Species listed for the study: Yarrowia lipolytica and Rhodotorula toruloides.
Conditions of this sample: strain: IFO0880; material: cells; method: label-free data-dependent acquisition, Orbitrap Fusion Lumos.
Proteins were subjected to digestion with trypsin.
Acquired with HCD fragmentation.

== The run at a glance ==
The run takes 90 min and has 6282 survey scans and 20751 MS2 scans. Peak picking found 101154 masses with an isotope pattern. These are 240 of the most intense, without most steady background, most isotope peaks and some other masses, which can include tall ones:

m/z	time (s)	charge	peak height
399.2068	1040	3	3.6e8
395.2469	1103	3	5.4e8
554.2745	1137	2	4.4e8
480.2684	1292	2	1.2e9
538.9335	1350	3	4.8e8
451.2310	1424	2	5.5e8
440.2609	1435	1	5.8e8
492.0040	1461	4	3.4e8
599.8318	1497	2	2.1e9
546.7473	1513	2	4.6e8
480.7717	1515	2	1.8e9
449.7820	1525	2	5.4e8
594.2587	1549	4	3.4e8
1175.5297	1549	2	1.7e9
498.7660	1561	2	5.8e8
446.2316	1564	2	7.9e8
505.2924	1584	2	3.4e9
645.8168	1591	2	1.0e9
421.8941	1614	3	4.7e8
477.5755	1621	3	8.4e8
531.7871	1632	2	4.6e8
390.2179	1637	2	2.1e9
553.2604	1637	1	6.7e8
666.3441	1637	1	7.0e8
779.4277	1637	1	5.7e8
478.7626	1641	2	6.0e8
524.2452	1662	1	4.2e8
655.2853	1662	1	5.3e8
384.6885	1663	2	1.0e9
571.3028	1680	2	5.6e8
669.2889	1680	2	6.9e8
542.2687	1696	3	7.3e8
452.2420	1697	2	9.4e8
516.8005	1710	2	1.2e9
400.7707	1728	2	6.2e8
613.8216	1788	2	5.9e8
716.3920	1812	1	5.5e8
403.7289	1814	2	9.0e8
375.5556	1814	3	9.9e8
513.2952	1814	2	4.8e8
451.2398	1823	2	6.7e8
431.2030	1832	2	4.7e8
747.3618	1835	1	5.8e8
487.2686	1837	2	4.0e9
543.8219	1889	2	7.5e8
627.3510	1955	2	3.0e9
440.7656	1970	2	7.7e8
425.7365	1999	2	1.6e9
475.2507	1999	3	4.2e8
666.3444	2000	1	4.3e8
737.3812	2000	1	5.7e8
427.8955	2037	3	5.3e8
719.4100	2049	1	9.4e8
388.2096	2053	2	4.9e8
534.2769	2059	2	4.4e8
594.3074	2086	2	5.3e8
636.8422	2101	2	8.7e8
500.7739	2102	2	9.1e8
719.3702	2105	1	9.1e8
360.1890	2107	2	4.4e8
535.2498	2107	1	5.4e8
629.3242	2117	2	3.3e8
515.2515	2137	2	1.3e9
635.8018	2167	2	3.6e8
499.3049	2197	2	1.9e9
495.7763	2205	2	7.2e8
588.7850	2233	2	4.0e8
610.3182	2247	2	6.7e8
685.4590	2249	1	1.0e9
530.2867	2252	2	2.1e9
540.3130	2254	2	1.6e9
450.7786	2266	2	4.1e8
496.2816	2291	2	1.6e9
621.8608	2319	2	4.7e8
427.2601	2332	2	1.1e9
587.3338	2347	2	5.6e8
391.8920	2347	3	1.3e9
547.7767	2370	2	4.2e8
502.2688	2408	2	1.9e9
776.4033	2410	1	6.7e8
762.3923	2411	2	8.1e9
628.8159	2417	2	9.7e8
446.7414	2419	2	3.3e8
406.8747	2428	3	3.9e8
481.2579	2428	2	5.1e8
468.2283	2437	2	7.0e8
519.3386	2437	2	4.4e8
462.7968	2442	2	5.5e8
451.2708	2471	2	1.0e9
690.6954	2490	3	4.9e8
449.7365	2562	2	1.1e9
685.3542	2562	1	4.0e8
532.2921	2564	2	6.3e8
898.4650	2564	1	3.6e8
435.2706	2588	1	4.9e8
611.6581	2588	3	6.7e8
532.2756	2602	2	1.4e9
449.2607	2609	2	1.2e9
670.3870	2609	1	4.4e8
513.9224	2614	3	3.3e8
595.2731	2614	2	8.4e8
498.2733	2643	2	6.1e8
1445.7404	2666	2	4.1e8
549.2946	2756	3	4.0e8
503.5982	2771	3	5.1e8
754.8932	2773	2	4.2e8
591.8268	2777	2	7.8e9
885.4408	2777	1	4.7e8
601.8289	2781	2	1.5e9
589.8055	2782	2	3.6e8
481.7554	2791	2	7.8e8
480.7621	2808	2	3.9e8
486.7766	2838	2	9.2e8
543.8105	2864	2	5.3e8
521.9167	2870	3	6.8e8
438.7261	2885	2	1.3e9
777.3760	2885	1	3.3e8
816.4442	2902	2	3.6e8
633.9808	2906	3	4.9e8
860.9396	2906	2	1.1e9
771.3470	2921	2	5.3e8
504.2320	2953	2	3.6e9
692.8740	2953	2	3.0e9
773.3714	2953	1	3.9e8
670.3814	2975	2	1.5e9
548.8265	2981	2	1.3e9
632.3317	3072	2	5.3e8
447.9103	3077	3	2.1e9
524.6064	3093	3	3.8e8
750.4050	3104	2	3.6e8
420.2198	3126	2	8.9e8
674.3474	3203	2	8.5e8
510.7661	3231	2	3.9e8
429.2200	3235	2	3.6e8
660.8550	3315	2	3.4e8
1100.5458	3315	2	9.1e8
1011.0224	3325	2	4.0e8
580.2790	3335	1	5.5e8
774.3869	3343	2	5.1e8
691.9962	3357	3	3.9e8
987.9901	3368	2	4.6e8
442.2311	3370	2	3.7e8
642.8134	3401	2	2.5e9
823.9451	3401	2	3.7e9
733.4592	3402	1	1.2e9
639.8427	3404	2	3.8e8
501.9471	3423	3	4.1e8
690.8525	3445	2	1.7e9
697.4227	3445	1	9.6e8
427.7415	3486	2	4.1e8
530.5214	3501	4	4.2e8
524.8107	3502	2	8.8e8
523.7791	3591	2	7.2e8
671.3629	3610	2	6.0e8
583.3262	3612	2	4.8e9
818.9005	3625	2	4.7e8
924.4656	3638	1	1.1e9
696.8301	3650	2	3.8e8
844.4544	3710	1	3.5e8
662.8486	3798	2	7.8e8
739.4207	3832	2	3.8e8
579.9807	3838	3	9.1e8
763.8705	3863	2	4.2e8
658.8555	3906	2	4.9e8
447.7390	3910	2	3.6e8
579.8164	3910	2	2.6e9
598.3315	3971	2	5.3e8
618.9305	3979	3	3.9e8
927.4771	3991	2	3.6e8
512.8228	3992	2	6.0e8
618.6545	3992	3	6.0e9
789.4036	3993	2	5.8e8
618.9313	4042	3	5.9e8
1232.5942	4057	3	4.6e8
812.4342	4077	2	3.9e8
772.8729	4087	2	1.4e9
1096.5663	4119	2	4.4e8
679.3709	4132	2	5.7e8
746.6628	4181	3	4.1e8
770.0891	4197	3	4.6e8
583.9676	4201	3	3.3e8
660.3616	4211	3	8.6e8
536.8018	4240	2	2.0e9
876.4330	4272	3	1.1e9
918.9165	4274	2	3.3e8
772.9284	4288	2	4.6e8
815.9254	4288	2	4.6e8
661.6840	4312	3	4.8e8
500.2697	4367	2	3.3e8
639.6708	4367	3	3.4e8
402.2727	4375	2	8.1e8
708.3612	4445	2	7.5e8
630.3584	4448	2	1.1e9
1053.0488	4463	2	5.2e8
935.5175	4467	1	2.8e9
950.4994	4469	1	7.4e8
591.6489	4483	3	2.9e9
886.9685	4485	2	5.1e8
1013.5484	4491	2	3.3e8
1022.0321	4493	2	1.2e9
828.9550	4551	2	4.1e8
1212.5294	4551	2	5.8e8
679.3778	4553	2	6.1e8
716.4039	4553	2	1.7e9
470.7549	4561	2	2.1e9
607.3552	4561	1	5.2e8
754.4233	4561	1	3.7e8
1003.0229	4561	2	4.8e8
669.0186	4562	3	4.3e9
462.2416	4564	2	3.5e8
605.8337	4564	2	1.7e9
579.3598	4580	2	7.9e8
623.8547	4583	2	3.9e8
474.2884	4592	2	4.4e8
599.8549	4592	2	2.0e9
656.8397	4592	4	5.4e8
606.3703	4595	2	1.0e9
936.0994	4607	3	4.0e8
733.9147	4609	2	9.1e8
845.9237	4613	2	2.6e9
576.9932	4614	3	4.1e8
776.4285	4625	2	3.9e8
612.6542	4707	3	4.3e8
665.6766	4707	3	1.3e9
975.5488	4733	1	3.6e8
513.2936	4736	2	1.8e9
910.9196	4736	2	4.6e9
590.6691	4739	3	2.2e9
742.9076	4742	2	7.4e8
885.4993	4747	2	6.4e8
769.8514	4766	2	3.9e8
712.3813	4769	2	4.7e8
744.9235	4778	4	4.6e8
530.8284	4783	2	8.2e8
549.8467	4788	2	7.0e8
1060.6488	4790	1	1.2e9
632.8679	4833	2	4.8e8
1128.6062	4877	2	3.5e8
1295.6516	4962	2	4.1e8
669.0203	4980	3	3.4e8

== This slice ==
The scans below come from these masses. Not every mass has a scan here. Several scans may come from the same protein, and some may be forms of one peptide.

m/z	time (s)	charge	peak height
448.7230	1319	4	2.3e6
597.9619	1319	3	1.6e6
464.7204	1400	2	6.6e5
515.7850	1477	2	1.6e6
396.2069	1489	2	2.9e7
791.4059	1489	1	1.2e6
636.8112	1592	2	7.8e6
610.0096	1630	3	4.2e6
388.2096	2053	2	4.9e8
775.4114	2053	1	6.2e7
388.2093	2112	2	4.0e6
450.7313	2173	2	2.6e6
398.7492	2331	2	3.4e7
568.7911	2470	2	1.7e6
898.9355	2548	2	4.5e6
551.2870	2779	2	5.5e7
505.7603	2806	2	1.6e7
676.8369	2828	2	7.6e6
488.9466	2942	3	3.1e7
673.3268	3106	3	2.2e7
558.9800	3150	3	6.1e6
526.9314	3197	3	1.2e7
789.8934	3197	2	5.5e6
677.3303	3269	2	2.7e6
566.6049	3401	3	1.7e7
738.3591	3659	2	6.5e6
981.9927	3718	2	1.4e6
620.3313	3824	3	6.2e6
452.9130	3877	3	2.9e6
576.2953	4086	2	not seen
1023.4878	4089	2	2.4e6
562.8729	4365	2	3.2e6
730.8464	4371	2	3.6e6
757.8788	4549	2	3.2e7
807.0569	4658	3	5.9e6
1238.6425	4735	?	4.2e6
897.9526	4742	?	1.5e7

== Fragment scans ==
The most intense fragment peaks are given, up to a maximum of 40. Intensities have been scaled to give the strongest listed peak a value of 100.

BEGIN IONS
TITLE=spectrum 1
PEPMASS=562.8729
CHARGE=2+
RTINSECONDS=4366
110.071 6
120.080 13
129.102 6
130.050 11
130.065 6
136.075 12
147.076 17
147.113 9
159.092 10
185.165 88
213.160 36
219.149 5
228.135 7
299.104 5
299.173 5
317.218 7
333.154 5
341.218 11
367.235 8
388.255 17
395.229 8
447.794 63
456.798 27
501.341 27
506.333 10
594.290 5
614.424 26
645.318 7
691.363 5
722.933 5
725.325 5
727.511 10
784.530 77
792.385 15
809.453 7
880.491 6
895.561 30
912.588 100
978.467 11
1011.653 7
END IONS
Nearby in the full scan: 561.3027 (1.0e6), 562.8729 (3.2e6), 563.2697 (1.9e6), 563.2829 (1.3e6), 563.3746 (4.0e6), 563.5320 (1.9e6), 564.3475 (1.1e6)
Possible sequences:
1. LVQGLILAAVK, 99%
From: RHTO0S02e10374g1_1 (RHTO0S_02e10374g, A0A061ANZ2)
Assigned peaks: y1 (147.113); y3 (317.218); y4 (388.255); y5 (501.341); y6 (614.424); y7 (727.511); y8 (784.530); y9 (912.588); y9 2+ (456.798); y10 (1011.653); y10 2+ (506.333); b2 (213.160); b3 (341.218); y1-H2O (129.102); y9-NH3 (895.561); a2 (185.165); VQ internal (228.135); QGL internal (299.173)

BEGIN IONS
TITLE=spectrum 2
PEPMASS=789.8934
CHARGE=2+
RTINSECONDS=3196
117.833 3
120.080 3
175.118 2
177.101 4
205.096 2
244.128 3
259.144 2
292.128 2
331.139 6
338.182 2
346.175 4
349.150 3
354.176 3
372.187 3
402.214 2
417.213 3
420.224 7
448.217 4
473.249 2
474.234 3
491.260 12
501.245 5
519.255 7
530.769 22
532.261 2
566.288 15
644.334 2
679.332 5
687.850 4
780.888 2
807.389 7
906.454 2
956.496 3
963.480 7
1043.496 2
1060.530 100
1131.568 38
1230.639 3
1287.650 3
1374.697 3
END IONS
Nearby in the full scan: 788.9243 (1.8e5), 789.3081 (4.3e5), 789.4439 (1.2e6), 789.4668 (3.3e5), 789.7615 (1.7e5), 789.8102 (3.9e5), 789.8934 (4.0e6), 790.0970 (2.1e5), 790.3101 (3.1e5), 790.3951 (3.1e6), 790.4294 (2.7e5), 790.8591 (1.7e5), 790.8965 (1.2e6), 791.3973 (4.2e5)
Possible sequences:
1. GFSGVAPGVQFGHYR, 99%
From: BY PROTMAP: gi|472583157|gb|EMS20811.1| subtilisin-like protease [Rhodosporidium toruloides NP11] gi|647397380|emb|CDR40356.1| RHTO0S05e02190g1_1 [Rhodosporidium toruloides] (FGENESH: predicted gene_6.449, A0A0K3CKB9)
Assigned peaks: y1 (175.118); y2 (338.182); y4 (532.261); y5 (679.332); y6 (807.389); y7 (906.454); y8 (963.480); y9 (1060.530); y9 2+ (530.769); y10 (1131.568); y10 2+ (566.288); y11 (1230.639); y12 (1287.650); y12 2+ (644.334); y13 (1374.697); y13 2+ (687.850); b2 (205.096); b3 (292.128); b4 (349.150); b5 (448.217); b6 (519.255); y9-NH3 (1043.496); b4-H2O (331.139); b6-H2O (501.245); a2 (177.101); a5 (420.224); a6 (491.260); parent-H2O 2+ (780.888); SGV internal (244.128); Imm-F (120.080)

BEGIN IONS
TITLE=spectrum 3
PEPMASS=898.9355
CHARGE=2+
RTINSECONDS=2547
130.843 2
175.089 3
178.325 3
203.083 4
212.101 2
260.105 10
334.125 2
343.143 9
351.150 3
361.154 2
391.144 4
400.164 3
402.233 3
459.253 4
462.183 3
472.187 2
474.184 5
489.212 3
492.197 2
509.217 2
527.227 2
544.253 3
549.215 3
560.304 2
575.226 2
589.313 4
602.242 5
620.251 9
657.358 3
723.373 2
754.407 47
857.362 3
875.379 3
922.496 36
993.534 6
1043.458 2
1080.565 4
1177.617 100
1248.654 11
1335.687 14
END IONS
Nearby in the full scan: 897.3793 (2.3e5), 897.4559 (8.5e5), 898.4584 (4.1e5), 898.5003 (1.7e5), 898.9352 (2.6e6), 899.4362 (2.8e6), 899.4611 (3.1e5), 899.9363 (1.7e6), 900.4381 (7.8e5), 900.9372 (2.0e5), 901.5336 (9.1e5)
Possible sequences:
1. AMMQSAPSAPAPPTGPASK, 99%
From: BY PROTMAP: gi|472586638|gb|EMS24157.1| U2-associated protein SR140 [Rhodosporidium toruloides NP11] gi|647398047|emb|CDR41640.1| RHTO0S06e03752g1_1 [Rhodosporidium toruloides] (FGENESH: predicted gene_3.336, A0A0K3C8H0)
Assigned peaks: y4 (402.233); y5 (459.253); y6 (560.304); y7 (657.358); y8 (754.407); y10 (922.496); y11 (993.534); y12 (1080.565); y13 (1177.617); y13 2+ (589.313); y14 (1248.654); y15 (1335.687); b2 (203.083); b3 (334.125); b4 (462.183); b5 (549.215); b6 (620.251); b9 (875.379); b11 (1043.458); y16-H2O 2+ (723.373); b6-H2O (602.242); b9-H2O (857.362); a2 (175.089); MQ internal (260.105); MMQ internal (391.144)

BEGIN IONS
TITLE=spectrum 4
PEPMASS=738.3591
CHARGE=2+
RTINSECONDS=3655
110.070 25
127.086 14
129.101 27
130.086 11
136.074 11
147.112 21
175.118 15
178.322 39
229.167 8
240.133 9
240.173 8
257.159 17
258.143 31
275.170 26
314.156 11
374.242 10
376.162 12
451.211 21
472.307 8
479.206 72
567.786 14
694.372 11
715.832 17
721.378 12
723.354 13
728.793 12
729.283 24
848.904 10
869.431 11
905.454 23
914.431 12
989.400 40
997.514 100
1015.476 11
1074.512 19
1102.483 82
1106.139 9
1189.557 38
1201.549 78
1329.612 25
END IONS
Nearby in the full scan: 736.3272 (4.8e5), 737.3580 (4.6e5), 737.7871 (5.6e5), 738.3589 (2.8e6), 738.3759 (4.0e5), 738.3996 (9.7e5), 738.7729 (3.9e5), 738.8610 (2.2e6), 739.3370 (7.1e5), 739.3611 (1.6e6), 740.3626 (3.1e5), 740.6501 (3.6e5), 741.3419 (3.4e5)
Possible sequences:
1. C(nem)IHPGC(nem)GALVQK, 99%
From: Helicase C-terminal domain-containing protein (AAT19DRAFT_11718, A0A2S9ZWD9)
Assigned peaks: y1 (147.112); y2 (275.170); y3 (374.242); y9 (997.514); y10 2+ (567.786); b3 (479.206); b8 (989.400); b9 (1102.483); b10 (1201.549); b11 (1329.612); y1-H2O (129.101); y1-NH3 (130.086); y2-H2O (257.159); y2-NH3 (258.143); a2 (314.156); a3 (451.211); Imm-H (110.070)

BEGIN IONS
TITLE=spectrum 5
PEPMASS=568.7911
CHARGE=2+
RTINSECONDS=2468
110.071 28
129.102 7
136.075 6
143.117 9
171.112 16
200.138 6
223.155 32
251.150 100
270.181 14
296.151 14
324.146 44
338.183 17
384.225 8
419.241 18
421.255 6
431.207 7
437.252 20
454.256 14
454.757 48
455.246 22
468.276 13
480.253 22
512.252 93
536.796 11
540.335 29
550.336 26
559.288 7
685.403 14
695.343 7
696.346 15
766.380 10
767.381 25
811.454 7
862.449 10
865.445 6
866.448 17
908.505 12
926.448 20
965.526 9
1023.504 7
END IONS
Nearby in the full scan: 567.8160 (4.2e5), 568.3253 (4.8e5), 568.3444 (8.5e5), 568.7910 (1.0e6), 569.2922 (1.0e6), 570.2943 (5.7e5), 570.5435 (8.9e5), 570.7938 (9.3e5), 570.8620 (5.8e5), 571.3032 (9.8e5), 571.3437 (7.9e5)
Possible sequences:
1. LPGAEM(ox)AIYR, 45%
From: Helicase C-terminal domain-containing protein (AAT19DRAFT_11718, A0A2S9ZWD9), if the peptide is right
Assigned peaks: y2 (338.183); y8 (926.448); y9 (1023.504); y9 2+ (512.252); y9-CH4SO 2+ (480.253); parent-CH4SO 2+ (536.796); Imm-Y (136.075)

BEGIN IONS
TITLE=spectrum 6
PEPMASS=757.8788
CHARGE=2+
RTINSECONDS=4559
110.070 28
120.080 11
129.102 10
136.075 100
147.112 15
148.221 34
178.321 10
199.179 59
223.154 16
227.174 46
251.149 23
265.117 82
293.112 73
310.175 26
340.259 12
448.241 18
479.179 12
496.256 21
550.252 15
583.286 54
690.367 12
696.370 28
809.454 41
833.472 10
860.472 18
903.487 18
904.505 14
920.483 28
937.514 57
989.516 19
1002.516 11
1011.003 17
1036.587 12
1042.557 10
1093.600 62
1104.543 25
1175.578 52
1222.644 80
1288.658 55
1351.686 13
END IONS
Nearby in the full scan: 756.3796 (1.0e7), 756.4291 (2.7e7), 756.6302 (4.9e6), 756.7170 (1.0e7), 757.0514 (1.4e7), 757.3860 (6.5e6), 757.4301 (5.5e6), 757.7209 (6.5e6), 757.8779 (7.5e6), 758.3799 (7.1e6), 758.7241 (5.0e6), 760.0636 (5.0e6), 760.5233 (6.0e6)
Possible sequences:
1. YEEGVQLLSWYK, 99%
From: BY PROTMAP: gi|472583157|gb|EMS20811.1| subtilisin-like protease [Rhodosporidium toruloides NP11] gi|647397380|emb|CDR40356.1| RHTO0S05e02190g1_1 [Rhodosporidium toruloides] (FGENESH: predicted gene_6.449, A0A0K3CKB9)
Assigned peaks: y1 (147.112); y2 (310.175); y3 (496.256); y4 (583.286); y5 (696.370); y6 (809.454); y7 (937.514); y8 (1036.587); y9 (1093.600); y10 (1222.644); y11 (1351.686); b2 (293.112); b4 (479.179); y1-H2O (129.102); y7-NH3 (920.483); a2 (265.117); LL-CO internal (199.179); LL internal (227.174); Imm-Y (136.075)

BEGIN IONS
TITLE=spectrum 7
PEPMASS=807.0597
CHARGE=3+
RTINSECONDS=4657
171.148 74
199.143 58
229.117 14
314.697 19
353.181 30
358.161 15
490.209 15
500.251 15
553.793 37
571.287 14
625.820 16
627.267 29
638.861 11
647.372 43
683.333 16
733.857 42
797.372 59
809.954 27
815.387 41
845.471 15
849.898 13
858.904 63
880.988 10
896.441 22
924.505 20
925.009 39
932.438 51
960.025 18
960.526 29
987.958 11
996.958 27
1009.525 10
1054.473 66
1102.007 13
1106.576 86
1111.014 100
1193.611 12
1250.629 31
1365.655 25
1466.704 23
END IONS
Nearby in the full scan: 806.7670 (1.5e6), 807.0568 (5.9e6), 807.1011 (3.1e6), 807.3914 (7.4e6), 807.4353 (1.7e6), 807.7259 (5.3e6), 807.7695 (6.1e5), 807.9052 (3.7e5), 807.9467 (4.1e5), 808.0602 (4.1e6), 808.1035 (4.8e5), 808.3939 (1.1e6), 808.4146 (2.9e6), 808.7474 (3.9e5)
Possible sequences:
1. VVLDEFSYTDGSPLVGIHSC(nem)R, 99%
From: Helicase C-terminal domain-containing protein (AAT19DRAFT_11718, A0A2S9ZWD9)
Assigned peaks: y3 (490.209); y4 (627.267); y6 (797.372); y7 (896.441); y8 (1009.525); y9 (1106.576); y9 2+ (553.793); y10 (1193.611); y11 (1250.629); y11 2+ (625.820); y12 (1365.655); y12 2+ (683.333); y13 (1466.704); y13 2+ (733.857); y14 2+ (815.387); y15 2+ (858.904); y16 2+ (932.438); y17 2+ (996.958); y18 2+ (1054.473); y19 2+ (1111.014); b2 (199.143); y15-H2O 2+ (849.898); y17-H2O 2+ (987.958); y19-H2O 2+ (1102.007); a2 (171.148); LD internal (229.117); LDE internal (358.161)

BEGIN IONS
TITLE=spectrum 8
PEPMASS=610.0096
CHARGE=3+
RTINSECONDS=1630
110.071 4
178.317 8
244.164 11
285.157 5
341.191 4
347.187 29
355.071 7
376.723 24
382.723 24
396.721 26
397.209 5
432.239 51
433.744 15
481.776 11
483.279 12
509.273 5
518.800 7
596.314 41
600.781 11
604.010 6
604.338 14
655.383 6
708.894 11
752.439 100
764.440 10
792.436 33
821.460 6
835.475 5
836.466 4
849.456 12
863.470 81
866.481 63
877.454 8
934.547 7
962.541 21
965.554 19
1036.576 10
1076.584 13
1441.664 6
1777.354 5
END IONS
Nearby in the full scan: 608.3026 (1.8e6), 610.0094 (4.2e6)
Possible sequences:
1. RPTPSGPVAVNPSRPAPK, 99%
From: D-lactate dehydrogenase (cytochrome) (AAT19DRAFT_13328, A0A2T0AE67)
Assigned peaks: y2 (244.164); y6 (655.383); y7 (752.439); y7 2+ (376.723); y8 (866.481); y8 2+ (433.744); y9 (965.554); y9 2+ (483.279); y10 (1036.576); y10 2+ (518.800); y17 2+ (836.466); b6 (596.314); b7 2+ (347.187); b8 (792.436); b8 2+ (396.721); b9 (863.470); b9 2+ (432.239); b10 (962.541); b10 2+ (481.776); b11 (1076.584); b14 2+ (708.894); y8-NH3 (849.456); a8 (764.440); a9 (835.475); a10 (934.547); parent-H2O 3+ (604.010); parent-NH3 3+ (604.338); AVN internal (285.157); PSR internal (341.191); PSGPVA internal (509.273)

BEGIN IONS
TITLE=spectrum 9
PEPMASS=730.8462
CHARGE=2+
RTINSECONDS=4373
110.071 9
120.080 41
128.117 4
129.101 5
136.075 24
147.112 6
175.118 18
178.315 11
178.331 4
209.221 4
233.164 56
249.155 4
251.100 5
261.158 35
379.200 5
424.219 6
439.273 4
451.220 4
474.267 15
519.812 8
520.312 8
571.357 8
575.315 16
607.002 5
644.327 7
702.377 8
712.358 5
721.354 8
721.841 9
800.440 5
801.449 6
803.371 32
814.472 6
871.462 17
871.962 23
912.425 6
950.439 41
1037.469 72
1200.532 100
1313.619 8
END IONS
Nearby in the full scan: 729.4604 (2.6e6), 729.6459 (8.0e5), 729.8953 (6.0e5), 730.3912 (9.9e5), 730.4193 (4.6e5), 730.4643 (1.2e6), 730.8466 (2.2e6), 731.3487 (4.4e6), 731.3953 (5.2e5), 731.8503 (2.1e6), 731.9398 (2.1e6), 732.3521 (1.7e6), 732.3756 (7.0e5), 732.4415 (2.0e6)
Possible sequences:
1. FLYSFC(nem)TPTTR, 99%
From: Putative N6-adenine methyltransferase-domain containing protein (FGENESH: predicted gene_10.313, A0A0K3CMB5)
Assigned peaks: y1 (175.118); y4 (474.267); y5 (575.315); y6 (803.371); y7 (950.439); y8 (1037.469); y9 (1200.532); y10 (1313.619); b2 (261.158); b3 (424.219); a2 (233.164); parent-H2O 2+ (721.841); YS internal (251.100); Imm-F (120.080); Imm-Y (136.075)

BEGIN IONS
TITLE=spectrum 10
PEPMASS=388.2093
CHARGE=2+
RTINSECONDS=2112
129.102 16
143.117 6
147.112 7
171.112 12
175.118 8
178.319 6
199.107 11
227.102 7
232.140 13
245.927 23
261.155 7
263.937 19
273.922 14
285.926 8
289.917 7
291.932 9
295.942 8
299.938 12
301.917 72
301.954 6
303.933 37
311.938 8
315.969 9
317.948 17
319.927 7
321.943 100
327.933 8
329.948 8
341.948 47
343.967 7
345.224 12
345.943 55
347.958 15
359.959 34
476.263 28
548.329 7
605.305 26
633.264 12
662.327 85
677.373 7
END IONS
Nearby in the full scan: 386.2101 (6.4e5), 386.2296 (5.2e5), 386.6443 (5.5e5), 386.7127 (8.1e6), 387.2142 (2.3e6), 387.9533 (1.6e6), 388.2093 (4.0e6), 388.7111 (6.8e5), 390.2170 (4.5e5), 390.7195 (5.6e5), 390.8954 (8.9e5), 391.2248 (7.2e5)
Possible sequences:
1. LGEMIGR, 99%
From: F-type H+-transporting ATPase subunit g (FGENESH: predicted gene_1.635, A0A0K3C563)
Assigned peaks: y1 (175.118); y2 (232.140); y3 (345.224); y4 (476.263); y5 (605.305); y6 (662.327); b2 (171.112); a2 (143.117)

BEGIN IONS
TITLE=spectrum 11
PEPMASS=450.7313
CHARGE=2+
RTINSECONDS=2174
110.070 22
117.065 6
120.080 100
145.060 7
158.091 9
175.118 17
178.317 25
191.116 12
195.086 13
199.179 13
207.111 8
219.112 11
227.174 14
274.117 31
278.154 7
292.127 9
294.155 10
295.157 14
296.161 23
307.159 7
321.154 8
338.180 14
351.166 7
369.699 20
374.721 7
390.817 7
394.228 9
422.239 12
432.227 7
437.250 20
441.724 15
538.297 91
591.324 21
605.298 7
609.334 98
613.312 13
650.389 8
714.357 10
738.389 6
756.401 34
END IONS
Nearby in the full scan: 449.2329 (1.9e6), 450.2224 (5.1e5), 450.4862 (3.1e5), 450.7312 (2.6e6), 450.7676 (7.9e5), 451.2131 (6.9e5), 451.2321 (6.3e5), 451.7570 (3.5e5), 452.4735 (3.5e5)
Possible sequences:
1. GSFATVYR, 99%
From: non-specific serine/threonine protein kinase (FGENESH: predicted gene_3.508, A0A0K3CG73)
Assigned peaks: y1 (175.118); y2 (338.180); y3 (437.250); y4 (538.297); y5 (609.334); y6 (756.401); b2 (145.060); b3 (292.127); y1-NH3 (158.091); y2-NH3 (321.154); y5-H2O (591.324); y5-H2O 2+ (296.161); y6-H2O (738.389); y6-H2O 2+ (369.699); b3-H2O (274.117); a2 (117.065); parent-H2O 2+ (441.724); FA-CO internal (191.116); FA internal (219.112); Imm-F (120.080)

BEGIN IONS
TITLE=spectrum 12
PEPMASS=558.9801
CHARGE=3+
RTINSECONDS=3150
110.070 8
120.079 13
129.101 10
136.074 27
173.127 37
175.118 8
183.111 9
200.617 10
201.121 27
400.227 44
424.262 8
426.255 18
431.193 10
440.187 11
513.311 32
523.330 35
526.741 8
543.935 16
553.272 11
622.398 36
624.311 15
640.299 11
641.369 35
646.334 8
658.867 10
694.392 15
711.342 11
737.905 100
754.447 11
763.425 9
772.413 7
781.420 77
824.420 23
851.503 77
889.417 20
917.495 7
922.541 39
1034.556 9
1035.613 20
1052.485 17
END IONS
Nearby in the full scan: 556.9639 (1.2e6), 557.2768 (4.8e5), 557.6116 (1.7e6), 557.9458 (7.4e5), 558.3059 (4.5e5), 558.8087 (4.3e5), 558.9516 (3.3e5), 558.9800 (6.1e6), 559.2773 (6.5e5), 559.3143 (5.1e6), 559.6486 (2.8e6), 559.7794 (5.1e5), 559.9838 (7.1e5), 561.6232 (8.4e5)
Possible sequences:
1. LSSASGHLAPLQLPQR, 99%
From: 1-phosphatidylinositol-4-phosphate 5-kinase (FGENESH: predicted gene_18.95, A0A0K3CRE5)
Assigned peaks: y1 (175.118); y3 (400.227); y3 2+ (200.617); y4 (513.311); y5 (641.369); y6 (754.447); y7 (851.503); y7 2+ (426.255); y8 (922.541); y12 2+ (658.867); y13 2+ (694.392); y14 2+ (737.905); y15 2+ (781.420); b2 (201.121); b7 (640.299); b9 (824.420); b11 (1034.556); y15-H2O 2+ (772.413); b2-H2O (183.111); a2 (173.127); Imm-H (110.070)

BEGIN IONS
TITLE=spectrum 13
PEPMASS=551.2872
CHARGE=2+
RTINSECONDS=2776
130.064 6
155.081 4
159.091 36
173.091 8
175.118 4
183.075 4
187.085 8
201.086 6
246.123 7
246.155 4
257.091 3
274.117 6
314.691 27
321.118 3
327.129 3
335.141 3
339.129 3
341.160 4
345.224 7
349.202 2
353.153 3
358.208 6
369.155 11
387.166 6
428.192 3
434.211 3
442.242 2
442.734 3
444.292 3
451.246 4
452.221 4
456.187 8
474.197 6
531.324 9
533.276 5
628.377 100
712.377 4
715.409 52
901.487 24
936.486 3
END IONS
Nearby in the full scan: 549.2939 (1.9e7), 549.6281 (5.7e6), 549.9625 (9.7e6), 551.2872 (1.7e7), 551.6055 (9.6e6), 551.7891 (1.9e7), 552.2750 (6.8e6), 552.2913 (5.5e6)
Possible sequences:
1. EAWSPSVVAR, 99%
From: Helicase C-terminal domain-containing protein (AAT19DRAFT_11718, A0A2S9ZWD9)
Assigned peaks: y1 (175.118); y2 (246.155); y3 (345.224); y4 (444.292); y5 (531.324); y6 (628.377); y6 2+ (314.691); y7 (715.409); y7 2+ (358.208); y8 (901.487); y8 2+ (451.246); b2 (201.086); b3 (387.166); b4 (474.197); y7-H2O 2+ (349.202); y8-H2O 2+ (442.242); y8-NH3 2+ (442.734); b2-H2O (183.075); b3-H2O (369.155); b4-H2O (456.187); a2 (173.091); WS-CO internal (246.123); WS internal (274.117); Imm-W (159.091)

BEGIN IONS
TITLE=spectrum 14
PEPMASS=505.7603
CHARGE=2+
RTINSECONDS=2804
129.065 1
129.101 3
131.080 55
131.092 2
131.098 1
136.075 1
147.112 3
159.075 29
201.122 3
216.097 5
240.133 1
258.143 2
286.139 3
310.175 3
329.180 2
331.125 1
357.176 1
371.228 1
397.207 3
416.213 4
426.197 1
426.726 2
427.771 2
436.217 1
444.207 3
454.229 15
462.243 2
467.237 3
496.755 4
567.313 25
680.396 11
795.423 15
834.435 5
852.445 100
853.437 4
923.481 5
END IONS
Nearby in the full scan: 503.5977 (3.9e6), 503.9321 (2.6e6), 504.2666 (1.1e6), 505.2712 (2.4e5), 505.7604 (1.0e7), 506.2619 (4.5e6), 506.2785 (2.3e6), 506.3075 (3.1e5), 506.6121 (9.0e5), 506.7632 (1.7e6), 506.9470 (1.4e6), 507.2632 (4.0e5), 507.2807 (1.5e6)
Possible sequences:
1. SAGN(deam)LLGSYK, 99%
From: F-type H+-transporting ATPase subunit g (FGENESH: predicted gene_1.635, A0A0K3C563)
Assigned peaks: y1 (147.112); y2 (310.175); y3 (397.207); y4 (454.229); y5 (567.313); y6 (680.396); y7 (795.423); y8 (852.445); y8 2+ (426.726); y9 (923.481); y9 2+ (462.243); b2 (159.075); b3 (216.097); b4 (331.125); b5 (444.207); y1-H2O (129.101); y4-H2O (436.217); y8-H2O (834.435); b5-H2O (426.197); a2 (131.080); a5 (416.213); parent-H2O 2+ (496.755); AG internal (129.065); LGS-H2O internal (240.133); LGS internal (258.143); GN(deam)L internal (286.139); AGN(deam)L internal (357.176); LLGS internal (371.228); Imm-Y (136.075)

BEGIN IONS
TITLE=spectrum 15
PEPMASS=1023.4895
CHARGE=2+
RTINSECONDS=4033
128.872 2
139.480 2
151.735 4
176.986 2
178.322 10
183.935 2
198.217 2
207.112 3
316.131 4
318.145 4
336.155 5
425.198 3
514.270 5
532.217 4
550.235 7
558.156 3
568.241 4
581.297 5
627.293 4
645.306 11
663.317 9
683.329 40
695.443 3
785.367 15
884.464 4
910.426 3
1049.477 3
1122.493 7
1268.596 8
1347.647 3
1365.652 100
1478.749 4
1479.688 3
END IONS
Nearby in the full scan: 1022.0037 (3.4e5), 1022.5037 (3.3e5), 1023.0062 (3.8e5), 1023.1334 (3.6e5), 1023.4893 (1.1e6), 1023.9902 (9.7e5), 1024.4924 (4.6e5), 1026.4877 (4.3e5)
Possible sequences:
1. SFTMTLPPTEGVPEGEEPK, 90%
From: Proteophosphoglycan ppg4 (FGENESH: predicted gene_7.318, A0A0K3CHH3)
Assigned peaks: y7 (785.367); y12 (1268.596); y13 (1365.652); y13 2+ (683.329); y14 (1478.749); b3 (336.155); b5 (568.241); y13-H2O (1347.647); b3-H2O (318.145); b5-H2O (550.235); b6-H2O (663.317); a2 (207.112)

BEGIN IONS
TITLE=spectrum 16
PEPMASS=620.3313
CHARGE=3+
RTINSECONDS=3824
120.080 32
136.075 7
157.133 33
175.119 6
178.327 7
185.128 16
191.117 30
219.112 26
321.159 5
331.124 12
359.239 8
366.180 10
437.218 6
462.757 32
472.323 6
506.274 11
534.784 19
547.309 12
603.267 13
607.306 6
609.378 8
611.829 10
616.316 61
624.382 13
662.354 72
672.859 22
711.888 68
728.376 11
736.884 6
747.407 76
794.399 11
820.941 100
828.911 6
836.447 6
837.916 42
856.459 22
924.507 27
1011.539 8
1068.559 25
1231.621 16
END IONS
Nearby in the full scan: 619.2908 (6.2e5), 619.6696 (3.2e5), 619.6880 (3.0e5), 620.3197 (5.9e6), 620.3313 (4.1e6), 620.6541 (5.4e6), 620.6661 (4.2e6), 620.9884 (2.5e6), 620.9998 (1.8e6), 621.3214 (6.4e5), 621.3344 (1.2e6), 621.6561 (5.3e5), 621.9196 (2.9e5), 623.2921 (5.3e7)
Possible sequences:
1. FAFAVTETRPDAPALPR, 99%
From: BY PROTMAP: gi|472588555|gb|EMS26027.1| NADH dehydrogenase (Ubiquinone) 1 beta subcomplex 8 [Rhodosporidium toruloides NP11] gi|647396344|emb|CDR38440.1| RHTO0S03e09538g1_1 [Rhodosporidium toruloides] (FGENESH: predicted gene_1.478, A0A0K3C7I1)
Assigned peaks: y1 (175.119); y6 (624.382); y10 2+ (547.309); y11 2+ (611.829); y12 2+ (662.354); y13 2+ (711.888); y14 2+ (747.407); y15 2+ (820.941); y16 2+ (856.459); b2 (219.112); b3 (366.180); b4 (437.218); a2 (191.117); AL-CO internal (157.133); AL internal (185.128); Imm-F (120.080)

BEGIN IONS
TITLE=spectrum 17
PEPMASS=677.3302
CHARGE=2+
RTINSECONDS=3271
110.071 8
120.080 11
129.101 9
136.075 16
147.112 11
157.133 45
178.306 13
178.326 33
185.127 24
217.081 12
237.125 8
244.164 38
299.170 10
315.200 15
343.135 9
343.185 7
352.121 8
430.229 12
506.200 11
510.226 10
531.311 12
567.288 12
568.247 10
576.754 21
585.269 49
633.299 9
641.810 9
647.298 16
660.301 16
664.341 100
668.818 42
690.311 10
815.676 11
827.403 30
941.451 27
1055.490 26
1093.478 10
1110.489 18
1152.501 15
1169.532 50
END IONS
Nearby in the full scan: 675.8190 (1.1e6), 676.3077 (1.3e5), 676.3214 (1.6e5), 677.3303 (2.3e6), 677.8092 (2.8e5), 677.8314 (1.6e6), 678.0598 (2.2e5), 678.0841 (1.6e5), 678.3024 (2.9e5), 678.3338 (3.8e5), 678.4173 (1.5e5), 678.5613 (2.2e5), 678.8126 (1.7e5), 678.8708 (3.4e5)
Possible sequences: unassigned

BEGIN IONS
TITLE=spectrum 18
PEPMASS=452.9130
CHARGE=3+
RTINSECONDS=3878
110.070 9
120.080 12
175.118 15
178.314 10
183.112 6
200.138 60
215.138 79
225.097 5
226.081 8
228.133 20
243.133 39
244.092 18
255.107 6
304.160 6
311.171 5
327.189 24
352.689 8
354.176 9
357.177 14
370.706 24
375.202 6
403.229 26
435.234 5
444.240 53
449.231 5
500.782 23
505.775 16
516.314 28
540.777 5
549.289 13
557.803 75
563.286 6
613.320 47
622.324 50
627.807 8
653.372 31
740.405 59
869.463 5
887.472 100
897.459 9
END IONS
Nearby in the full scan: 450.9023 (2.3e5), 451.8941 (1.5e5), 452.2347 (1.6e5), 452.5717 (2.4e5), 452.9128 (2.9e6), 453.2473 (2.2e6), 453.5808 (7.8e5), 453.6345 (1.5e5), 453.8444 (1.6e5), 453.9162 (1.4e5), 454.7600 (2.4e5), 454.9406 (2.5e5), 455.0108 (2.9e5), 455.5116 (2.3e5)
Possible sequences:
1. LENIFSHIVER, 99%
From: Helicase C-terminal domain-containing protein (AAT19DRAFT_11718, A0A2S9ZWD9)
Assigned peaks: y1 (175.118); y2 (304.160); y3 (403.229); y4 (516.314); y5 (653.372); y5 2+ (327.189); y6 (740.405); y6 2+ (370.706); y7 (887.472); y7 2+ (444.240); y8 2+ (500.782); y9 2+ (557.803); y10 2+ (622.324); b2 (243.133); b3 (357.177); y7-H2O (869.463); y7-H2O 2+ (435.234); y9-NH3 2+ (549.289); y10-H2O 2+ (613.320); a2 (215.138); NI-CO internal (200.138); SH internal (225.097); EN-H2O internal (226.081); NI internal (228.133); EN internal (244.092); NIF internal (375.202); Imm-H (110.070); Imm-F (120.080)

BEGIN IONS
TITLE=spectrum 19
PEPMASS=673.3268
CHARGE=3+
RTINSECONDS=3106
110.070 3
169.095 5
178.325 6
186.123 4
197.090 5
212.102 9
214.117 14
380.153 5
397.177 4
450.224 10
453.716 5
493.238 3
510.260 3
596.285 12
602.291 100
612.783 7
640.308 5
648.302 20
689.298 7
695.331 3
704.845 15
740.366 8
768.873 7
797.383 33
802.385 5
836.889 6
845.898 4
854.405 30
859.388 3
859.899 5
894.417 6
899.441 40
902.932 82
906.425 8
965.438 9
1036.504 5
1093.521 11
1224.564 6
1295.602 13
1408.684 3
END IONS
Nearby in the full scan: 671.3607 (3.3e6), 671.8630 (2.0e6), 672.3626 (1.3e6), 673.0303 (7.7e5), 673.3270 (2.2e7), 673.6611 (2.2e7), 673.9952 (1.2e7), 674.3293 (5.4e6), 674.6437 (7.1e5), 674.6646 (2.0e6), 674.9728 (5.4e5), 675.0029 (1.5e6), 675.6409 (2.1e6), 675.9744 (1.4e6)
Possible sequences:
1. VNPNGGAIAMGHPLGC(nem)TGAR, 99%
From: RHTO0S02e14972g1_1 (RHTO0S_02e14972g, A0A061AK10)
Assigned peaks: y6 (689.298); y7 (802.385); y8 (899.441); y8 2+ (450.224); y9 (1036.504); y10 (1093.521); y11 (1224.564); y11 2+ (612.783); y12 (1295.602); y12 2+ (648.302); y13 (1408.684); y13 2+ (704.845); y14 2+ (740.366); y15 2+ (768.873); y16 2+ (797.383); y17 2+ (854.405); y18 2+ (902.932); y18 3+ (602.291); y19 3+ (640.308); b2 (214.117); y17-NH3 2+ (845.898); y18-NH3 2+ (894.417); b2-NH3 (197.090); a2 (186.123); NP internal (212.102); Imm-H (110.070)

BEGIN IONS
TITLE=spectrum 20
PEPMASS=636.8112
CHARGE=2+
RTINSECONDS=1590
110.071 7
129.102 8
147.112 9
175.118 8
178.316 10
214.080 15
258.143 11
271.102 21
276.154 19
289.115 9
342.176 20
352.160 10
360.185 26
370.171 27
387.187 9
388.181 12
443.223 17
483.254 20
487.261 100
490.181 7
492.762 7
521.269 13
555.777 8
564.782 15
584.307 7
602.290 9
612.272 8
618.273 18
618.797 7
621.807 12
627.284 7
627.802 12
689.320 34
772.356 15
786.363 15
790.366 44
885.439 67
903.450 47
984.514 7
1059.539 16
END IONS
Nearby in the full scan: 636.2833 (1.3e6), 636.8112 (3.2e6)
Possible sequences: unknown

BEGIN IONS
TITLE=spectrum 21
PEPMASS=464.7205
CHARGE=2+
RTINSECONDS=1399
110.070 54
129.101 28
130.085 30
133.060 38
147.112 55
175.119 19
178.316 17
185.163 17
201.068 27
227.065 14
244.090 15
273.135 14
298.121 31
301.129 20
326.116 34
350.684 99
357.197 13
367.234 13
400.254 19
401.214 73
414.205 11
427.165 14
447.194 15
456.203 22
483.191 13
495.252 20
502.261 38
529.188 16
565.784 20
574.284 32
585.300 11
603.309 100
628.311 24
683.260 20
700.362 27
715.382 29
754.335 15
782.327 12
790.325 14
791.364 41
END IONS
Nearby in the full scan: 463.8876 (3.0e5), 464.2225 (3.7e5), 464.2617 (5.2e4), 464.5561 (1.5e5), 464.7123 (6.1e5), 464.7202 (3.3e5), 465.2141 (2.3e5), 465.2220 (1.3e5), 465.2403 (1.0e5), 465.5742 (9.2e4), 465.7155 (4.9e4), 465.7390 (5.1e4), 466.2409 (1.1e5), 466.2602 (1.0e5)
Possible sequences:
1. HYC(nem)PGVK, 85%
From: Rho GTPase (Rt10032_c01g0248, A0A511K7A8)
Assigned peaks: y1 (147.112); y4 (400.254); y5 (628.311); y6 (791.364); b2 (301.129); b3 (529.188); b5 (683.260); b6 (782.327); y1-H2O (129.101); y1-NH3 (130.085); a2 (273.135); a6 (754.335); parent-NH3 2+ (456.203); Imm-H (110.070)

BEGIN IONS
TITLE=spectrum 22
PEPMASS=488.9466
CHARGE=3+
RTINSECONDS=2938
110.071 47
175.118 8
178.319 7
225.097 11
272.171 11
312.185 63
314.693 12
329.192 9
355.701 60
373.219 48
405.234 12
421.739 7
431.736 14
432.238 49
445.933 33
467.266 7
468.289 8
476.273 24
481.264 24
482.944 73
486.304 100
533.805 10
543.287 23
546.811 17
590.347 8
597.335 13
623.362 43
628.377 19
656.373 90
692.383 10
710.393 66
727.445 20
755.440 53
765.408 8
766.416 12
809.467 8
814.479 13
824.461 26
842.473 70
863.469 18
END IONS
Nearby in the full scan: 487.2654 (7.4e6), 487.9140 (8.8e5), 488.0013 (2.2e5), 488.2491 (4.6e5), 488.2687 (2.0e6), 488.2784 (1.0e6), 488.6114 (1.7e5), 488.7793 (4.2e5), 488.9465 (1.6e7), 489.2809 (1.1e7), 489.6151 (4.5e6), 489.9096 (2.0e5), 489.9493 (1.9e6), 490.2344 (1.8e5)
Possible sequences:
1. ERLSGLVSHLTPR, 99%
From: RHTO0S02e14972g1_1 (RHTO0S_02e14972g, A0A061AK10)
Assigned peaks: y1 (175.118); y2 (272.171); y3 (373.219); y4 (486.304); y5 (623.362); y5 2+ (312.185); y6 (710.393); y6 2+ (355.701); y7 (809.467); y7 2+ (405.234); y10 2+ (533.805); y11 2+ (590.347); y12 3+ (445.933); b5 (543.287); b6 (656.373); b7 (755.440); b8 (842.473); b8 2+ (421.739); b10 2+ (546.811); b11 2+ (597.335); y4-H2O (468.289); y6-H2O (692.383); b8-H2O (824.461); b9-H2O 2+ (481.264); a6 (628.377); a7 (727.445); a8 (814.479); parent-H2O 3+ (482.944); SH internal (225.097); Imm-H (110.071)

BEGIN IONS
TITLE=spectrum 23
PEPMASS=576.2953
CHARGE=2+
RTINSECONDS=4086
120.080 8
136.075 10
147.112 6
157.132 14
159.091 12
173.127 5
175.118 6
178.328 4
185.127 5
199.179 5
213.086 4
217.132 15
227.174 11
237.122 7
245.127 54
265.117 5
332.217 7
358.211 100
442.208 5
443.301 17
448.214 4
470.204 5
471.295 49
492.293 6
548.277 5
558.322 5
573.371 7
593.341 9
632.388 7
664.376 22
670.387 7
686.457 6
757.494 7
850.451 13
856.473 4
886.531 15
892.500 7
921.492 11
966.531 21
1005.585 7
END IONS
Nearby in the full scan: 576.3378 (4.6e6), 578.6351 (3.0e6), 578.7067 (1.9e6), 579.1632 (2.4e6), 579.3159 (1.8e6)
Possible sequences:
1. ETAWATGLFR, 99%
From: RHTO0S02e14554g1_1 (RHTO0S_02e14554g, A0A061AIL2)
Assigned peaks: y1 (175.118); y4 (492.293); y5 (593.341); y6 (664.376); y7 (850.451); y8 (921.492); b2-H2O (213.086); b4-H2O (470.204); Imm-F (120.080); Imm-W (159.091)

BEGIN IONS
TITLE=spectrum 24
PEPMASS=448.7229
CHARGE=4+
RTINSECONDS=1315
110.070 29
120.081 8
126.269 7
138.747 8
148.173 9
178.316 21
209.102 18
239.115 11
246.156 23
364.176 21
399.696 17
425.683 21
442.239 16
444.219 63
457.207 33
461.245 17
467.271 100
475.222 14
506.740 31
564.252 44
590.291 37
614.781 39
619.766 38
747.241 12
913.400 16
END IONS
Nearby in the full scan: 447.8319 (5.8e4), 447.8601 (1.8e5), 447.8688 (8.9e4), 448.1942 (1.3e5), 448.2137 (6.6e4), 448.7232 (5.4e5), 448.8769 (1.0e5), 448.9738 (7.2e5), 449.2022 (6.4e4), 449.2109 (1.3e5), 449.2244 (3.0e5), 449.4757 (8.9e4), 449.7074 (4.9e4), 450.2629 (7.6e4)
Possible sequences:
1. VRGPGPTDVDAHEAQSR, 99%
From: FGENESH: predicted gene_12.311 protein (FGENESH: predicted gene_12.311, A0A0K3CPB1)
Assigned peaks: y4 (461.245); y5 (590.291); y6 2+ (364.176); y7 2+ (399.696); y8 (913.400); y8 2+ (457.207); y9 2+ (506.740); y10 2+ (564.252); y11 2+ (614.781); b5 (467.271); parent-H2O 4+ (444.219); AH internal (209.102); Imm-H (110.070)

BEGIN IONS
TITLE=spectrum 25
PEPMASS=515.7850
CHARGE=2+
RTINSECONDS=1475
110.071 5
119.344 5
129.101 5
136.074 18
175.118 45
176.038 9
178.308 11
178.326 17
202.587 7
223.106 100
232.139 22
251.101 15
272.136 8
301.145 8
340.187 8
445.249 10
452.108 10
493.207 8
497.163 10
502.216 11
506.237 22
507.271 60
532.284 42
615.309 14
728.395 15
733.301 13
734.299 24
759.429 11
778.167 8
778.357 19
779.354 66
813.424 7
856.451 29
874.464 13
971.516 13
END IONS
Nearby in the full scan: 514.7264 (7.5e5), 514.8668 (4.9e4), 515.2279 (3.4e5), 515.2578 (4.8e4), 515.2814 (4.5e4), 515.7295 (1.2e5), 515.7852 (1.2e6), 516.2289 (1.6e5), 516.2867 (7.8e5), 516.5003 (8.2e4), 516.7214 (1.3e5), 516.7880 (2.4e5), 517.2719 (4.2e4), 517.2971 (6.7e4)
Possible sequences:
1. RDTELLQR, 90%
From: 1-phosphatidylinositol-4-phosphate 5-kinase (FGENESH: predicted gene_18.95, A0A0K3CRE5)
Assigned peaks: y1 (175.118); y6 (759.429); y7 (874.464); b2 (272.136); b4 (502.216); b5 (615.309); b6 (728.395); b7 (856.451); parent-NH3 2+ (507.271)

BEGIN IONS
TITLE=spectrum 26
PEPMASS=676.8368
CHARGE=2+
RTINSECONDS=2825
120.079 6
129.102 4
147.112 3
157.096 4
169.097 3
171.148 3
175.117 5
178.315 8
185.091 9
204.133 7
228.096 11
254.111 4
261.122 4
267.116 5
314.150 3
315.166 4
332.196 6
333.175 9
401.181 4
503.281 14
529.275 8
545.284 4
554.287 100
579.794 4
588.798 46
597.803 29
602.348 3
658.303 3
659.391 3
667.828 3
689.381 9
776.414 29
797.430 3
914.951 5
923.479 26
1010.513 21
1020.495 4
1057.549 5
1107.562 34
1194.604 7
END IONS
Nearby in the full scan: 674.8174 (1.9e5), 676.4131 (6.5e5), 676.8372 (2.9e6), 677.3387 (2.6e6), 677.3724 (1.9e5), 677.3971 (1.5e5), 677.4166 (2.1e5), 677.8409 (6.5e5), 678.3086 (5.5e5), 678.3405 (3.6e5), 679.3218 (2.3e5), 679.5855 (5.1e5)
Possible sequences:
1. ASSPSFSSVGIEGK, 99%
From: FGENESH: predicted gene_11.328 protein (FGENESH: predicted gene_11.328, A0A0K3CS17)
Assigned peaks: y1 (147.112); y2 (204.133); y3 (333.175); y5 (503.281); y6 (602.348); y7 (689.381); y8 (776.414); y9 (923.479); y10 (1010.513); y11 (1107.562); y11 2+ (554.287); y12 (1194.604); y12 2+ (597.803); b11 (1020.495); y1-H2O (129.102); y3-H2O (315.166); y11-H2O 2+ (545.284); y12-H2O 2+ (588.798); b3-H2O (228.096); parent-H2O 2+ (667.828); VG internal (157.096); SP internal (185.091); Imm-F (120.079)

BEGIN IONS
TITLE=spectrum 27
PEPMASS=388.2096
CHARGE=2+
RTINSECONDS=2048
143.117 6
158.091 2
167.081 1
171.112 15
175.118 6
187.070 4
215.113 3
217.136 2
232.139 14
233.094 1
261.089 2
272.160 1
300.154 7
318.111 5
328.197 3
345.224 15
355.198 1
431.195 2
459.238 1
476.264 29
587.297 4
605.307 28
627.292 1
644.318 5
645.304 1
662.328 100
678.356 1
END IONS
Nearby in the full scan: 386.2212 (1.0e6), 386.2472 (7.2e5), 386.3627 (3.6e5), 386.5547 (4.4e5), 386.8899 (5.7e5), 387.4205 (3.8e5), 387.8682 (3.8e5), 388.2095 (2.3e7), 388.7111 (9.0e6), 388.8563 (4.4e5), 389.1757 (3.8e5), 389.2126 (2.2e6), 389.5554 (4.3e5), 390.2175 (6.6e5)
The same precursor as scan 10. Recurring here: that scan's b2, y1, y2, y3, y4, y5 and y6.
Possible sequences:
1. LGEMIGR, 99%
From: F-type H+-transporting ATPase subunit g (FGENESH: predicted gene_1.635, A0A0K3C563)
Assigned peaks: y1 (175.118); y2 (232.139); y3 (345.224); y4 (476.264); y5 (605.307); y6 (662.328); b2 (171.112); b3 (300.154); b4 (431.195); y1-NH3 (158.091); y2-NH3 (215.113); y3-NH3 (328.197); y4-NH3 (459.238); y5-H2O (587.297); y6-H2O (644.318); y6-NH3 (645.304); a2 (143.117); a3 (272.160); GE internal (187.070); EM-CO internal (233.094); EM internal (261.089); GEM internal (318.111)

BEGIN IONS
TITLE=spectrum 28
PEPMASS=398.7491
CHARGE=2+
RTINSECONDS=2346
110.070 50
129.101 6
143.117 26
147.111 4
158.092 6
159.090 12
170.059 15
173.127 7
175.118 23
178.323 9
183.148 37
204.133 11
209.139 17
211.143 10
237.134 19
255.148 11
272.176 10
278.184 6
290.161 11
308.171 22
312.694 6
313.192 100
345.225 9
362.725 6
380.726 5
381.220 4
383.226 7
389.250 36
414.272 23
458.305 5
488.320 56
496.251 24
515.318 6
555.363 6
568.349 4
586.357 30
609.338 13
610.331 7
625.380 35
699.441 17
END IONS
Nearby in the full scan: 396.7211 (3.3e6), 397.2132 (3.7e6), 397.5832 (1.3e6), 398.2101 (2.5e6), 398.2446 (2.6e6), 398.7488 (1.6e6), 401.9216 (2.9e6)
Possible sequences: no confident match

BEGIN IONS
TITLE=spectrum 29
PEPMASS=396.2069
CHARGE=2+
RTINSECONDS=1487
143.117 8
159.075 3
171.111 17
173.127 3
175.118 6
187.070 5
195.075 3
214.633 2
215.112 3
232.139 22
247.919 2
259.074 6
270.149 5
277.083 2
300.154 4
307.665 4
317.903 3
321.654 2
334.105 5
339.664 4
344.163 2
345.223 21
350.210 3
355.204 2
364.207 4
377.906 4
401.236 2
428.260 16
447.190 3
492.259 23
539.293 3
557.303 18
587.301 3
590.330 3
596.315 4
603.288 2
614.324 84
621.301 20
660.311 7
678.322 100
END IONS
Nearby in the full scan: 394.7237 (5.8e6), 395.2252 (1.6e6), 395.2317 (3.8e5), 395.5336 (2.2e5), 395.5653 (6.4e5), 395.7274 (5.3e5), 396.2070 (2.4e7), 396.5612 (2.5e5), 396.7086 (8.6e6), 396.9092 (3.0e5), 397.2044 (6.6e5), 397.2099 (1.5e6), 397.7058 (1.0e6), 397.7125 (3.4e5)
Against scan 27, this peptide measures about 15.99 Da heavier. Shared peaks include scan 27's b2, b3, y1, y2 and y3. Shifted by that mass: scan 27's b4 to 447.190, y4 to 492.259, y5 to 621.301, y6 to 678.322.
Possible sequences:
1. LGEM(ox)IGR, 99%
From: F-type H+-transporting ATPase subunit g (FGENESH: predicted gene_1.635, A0A0K3C563)
Assigned peaks: y1 (175.118); y2 (232.139); y3 (345.223); y4 (492.259); y5 (621.301); y6 (678.322); y6 2+ (339.664); b2 (171.111); b3 (300.154); b4 (447.190); y2-NH3 (215.112); y4-CH4SO (428.260); y5-CH4SO (557.303); y5-H2O (603.288); y6-CH4SO (614.324); y6-H2O (660.311); y6-CH4SO 2+ (307.665); a2 (143.117); parent-CH4SO 2+ (364.207); GE-CO internal (159.075); GE internal (187.070); EM(ox)-H2O internal (259.074); EM(ox) internal (277.083); GEM(ox) internal (334.105)

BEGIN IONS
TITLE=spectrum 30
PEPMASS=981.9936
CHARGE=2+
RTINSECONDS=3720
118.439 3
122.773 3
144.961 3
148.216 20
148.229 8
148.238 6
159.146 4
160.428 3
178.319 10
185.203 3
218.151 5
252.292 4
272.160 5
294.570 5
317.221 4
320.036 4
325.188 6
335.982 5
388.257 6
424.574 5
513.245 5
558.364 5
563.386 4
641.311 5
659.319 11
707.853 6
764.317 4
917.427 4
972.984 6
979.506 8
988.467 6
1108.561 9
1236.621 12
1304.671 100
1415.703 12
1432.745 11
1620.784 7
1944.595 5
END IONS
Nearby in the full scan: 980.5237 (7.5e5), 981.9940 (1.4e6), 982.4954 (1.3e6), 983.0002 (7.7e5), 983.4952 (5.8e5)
Possible sequences:
1. LASAGMQPVEYEEGLAVAK, 99%
From: a variant or close relative of Rho GTPase (Rt10032_c01g0248, A0A511K7A8)
Assigned peaks: y2 (218.151); y3 (317.221); y4 (388.257); y6 (558.364); y9 (979.506); y10 (1108.561); y12 (1304.671); y13 (1432.745); y15 (1620.784); b3 (272.160); b7 (659.319); y13-NH3 (1415.703); y13-H2O 2+ (707.853); b4-H2O (325.188); b6-H2O (513.245); b7-H2O (641.311); parent-H2O 2+ (972.984)

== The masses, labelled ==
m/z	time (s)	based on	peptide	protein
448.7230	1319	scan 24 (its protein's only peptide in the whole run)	VRGPGPTDVDAHEAQSR	FGENESH: predicted gene_12.311 protein (A0A0K3CPB1) (rests on one peptide)
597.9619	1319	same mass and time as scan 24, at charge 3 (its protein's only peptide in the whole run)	VRGPGPTDVDAHEAQSR	FGENESH: predicted gene_12.311 protein (A0A0K3CPB1) (rests on one peptide)
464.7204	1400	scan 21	HYC(nem)PGVK	Rho GTPase (A0A511K7A8)
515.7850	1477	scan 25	RDTELLQR	1-phosphatidylinositol-4-phosphate 5-kinase (A0A0K3CRE5)
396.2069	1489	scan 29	LGEM(ox)IGR	F-type H+-transporting ATPase subunit g (A0A0K3C563)
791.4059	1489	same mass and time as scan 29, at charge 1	LGEM(ox)IGR	F-type H+-transporting ATPase subunit g (A0A0K3C563)
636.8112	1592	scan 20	no label	-
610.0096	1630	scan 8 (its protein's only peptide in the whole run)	RPTPSGPVAVNPSRPAPK	D-lactate dehydrogenase (cytochrome) (A0A2T0AE67) (rests on one peptide)
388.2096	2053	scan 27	LGEMIGR	F-type H+-transporting ATPase subunit g (A0A0K3C563)
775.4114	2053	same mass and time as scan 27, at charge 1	LGEMIGR	F-type H+-transporting ATPase subunit g (A0A0K3C563)
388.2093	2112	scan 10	LGEMIGR	F-type H+-transporting ATPase subunit g (A0A0K3C563)
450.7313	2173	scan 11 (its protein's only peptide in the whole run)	GSFATVYR	non-specific serine/threonine protein kinase (A0A0K3CG73) (rests on one peptide)
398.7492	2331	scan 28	no label	-
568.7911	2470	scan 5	LPGAEM(ox)AIYR (only a guess)	Helicase C-terminal domain-containing protein (A0A2S9ZWD9), if the peptide is right
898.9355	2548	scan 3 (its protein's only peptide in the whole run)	AMMQSAPSAPAPPTGPASK	BY PROTMAP: gi|472586638|gb|EMS24157.1| U2-associated protein SR140 [Rhodosporidium toruloides NP11] gi|647398047|emb|CDR41640.1| RHTO0S06e03752g1_1 [Rhodosporidium toruloides] (A0A0K3C8H0) (rests on one peptide)
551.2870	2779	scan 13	EAWSPSVVAR	Helicase C-terminal domain-containing protein (A0A2S9ZWD9)
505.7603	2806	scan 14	SAGN(deam)LLGSYK	F-type H+-transporting ATPase subunit g (A0A0K3C563)
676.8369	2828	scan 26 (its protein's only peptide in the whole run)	ASSPSFSSVGIEGK	FGENESH: predicted gene_11.328 protein (A0A0K3CS17) (rests on one peptide)
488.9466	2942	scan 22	ERLSGLVSHLTPR	RHTO0S02e14972g1_1 (A0A061AK10)
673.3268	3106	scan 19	VNPNGGAIAMGHPLGC(nem)TGAR	RHTO0S02e14972g1_1 (A0A061AK10)
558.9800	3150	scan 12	LSSASGHLAPLQLPQR	1-phosphatidylinositol-4-phosphate 5-kinase (A0A0K3CRE5)
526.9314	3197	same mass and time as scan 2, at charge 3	GFSGVAPGVQFGHYR	BY PROTMAP: gi|472583157|gb|EMS20811.1| subtilisin-like protease [Rhodosporidium toruloides NP11] gi|647397380|emb|CDR40356.1| RHTO0S05e02190g1_1 [Rhodosporidium toruloides] (A0A0K3CKB9)
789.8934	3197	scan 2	GFSGVAPGVQFGHYR	BY PROTMAP: gi|472583157|gb|EMS20811.1| subtilisin-like protease [Rhodosporidium toruloides NP11] gi|647397380|emb|CDR40356.1| RHTO0S05e02190g1_1 [Rhodosporidium toruloides] (A0A0K3CKB9)
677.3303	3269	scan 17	no label	-
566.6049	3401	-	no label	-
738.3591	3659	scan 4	C(nem)IHPGC(nem)GALVQK	Helicase C-terminal domain-containing protein (A0A2S9ZWD9)
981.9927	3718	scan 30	LASAGMQPVEYEEGLAVAK	a variant or close relative of Rho GTPase (A0A511K7A8)
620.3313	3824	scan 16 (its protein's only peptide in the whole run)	FAFAVTETRPDAPALPR	BY PROTMAP: gi|472588555|gb|EMS26027.1| NADH dehydrogenase (Ubiquinone) 1 beta subcomplex 8 [Rhodosporidium toruloides NP11] gi|647396344|emb|CDR38440.1| RHTO0S03e09538g1_1 [Rhodosporidium toruloides] (A0A0K3C7I1) (rests on one peptide)
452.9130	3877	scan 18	LENIFSHIVER	Helicase C-terminal domain-containing protein (A0A2S9ZWD9)
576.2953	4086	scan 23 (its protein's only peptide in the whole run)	ETAWATGLFR	RHTO0S02e14554g1_1 (A0A061AIL2) (rests on one peptide)
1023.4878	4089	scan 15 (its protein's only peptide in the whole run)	SFTMTLPPTEGVPEGEEPK	Proteophosphoglycan ppg4 (A0A0K3CHH3) (rests on one peptide)
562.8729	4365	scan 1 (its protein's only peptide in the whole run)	LVQGLILAAVK	RHTO0S02e10374g1_1 (A0A061ANZ2) (rests on one peptide)
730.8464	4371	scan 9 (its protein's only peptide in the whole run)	FLYSFC(nem)TPTTR	Putative N6-adenine methyltransferase-domain containing protein (A0A0K3CMB5) (rests on one peptide)
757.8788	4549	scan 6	YEEGVQLLSWYK	BY PROTMAP: gi|472583157|gb|EMS20811.1| subtilisin-like protease [Rhodosporidium toruloides NP11] gi|647397380|emb|CDR40356.1| RHTO0S05e02190g1_1 [Rhodosporidium toruloides] (A0A0K3CKB9)
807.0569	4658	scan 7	VVLDEFSYTDGSPLVGIHSC(nem)R	Helicase C-terminal domain-containing protein (A0A2S9ZWD9)
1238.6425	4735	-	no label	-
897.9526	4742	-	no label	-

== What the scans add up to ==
- Scans 2 and 6: 2 peptides of BY PROTMAP: gi|472583157|gb|EMS20811.1| subtilisin-like protease [Rhodosporidium toruloides NP11] gi|647397380|emb|CDR40356.1| RHTO0S05e02190g1_1 [Rhodosporidium toruloides] (FGENESH: predicted gene_6.449, A0A0K3CKB9). These scans cover residues 290-304 and 516-527 of its 1009 residues.
- Scans 4, 7, 13 and 18: 4 peptides of Helicase C-terminal domain-containing protein (AAT19DRAFT_11718, A0A2S9ZWD9). These scans cover residues 43-53, 986-995, 1388-1408 and 1785-1796 of its 2424 residues. Scan 5 may belong here too.
- Scans 10, 14, 27 and 29: 2 peptides of F-type H+-transporting ATPase subunit g (FGENESH: predicted gene_1.635, A0A0K3C563). These scans cover residues 51-60 and 142-148 of its 165 residues.
- Scans 12 and 25: 2 peptides of 1-phosphatidylinositol-4-phosphate 5-kinase (FGENESH: predicted gene_18.95, A0A0K3CRE5). These scans cover residues 359-374 and 808-815 of its 1033 residues.
- Scans 19 and 22: 2 peptides of RHTO0S02e14972g1_1 (RHTO0S_02e14972g, A0A061AK10). These scans cover residues 10-22 and 366-385 of its 422 residues.
- Scans 21 and 30: 2 peptides of Rho GTPase (Rt10032_c01g0248, A0A511K7A8) or of its close relatives.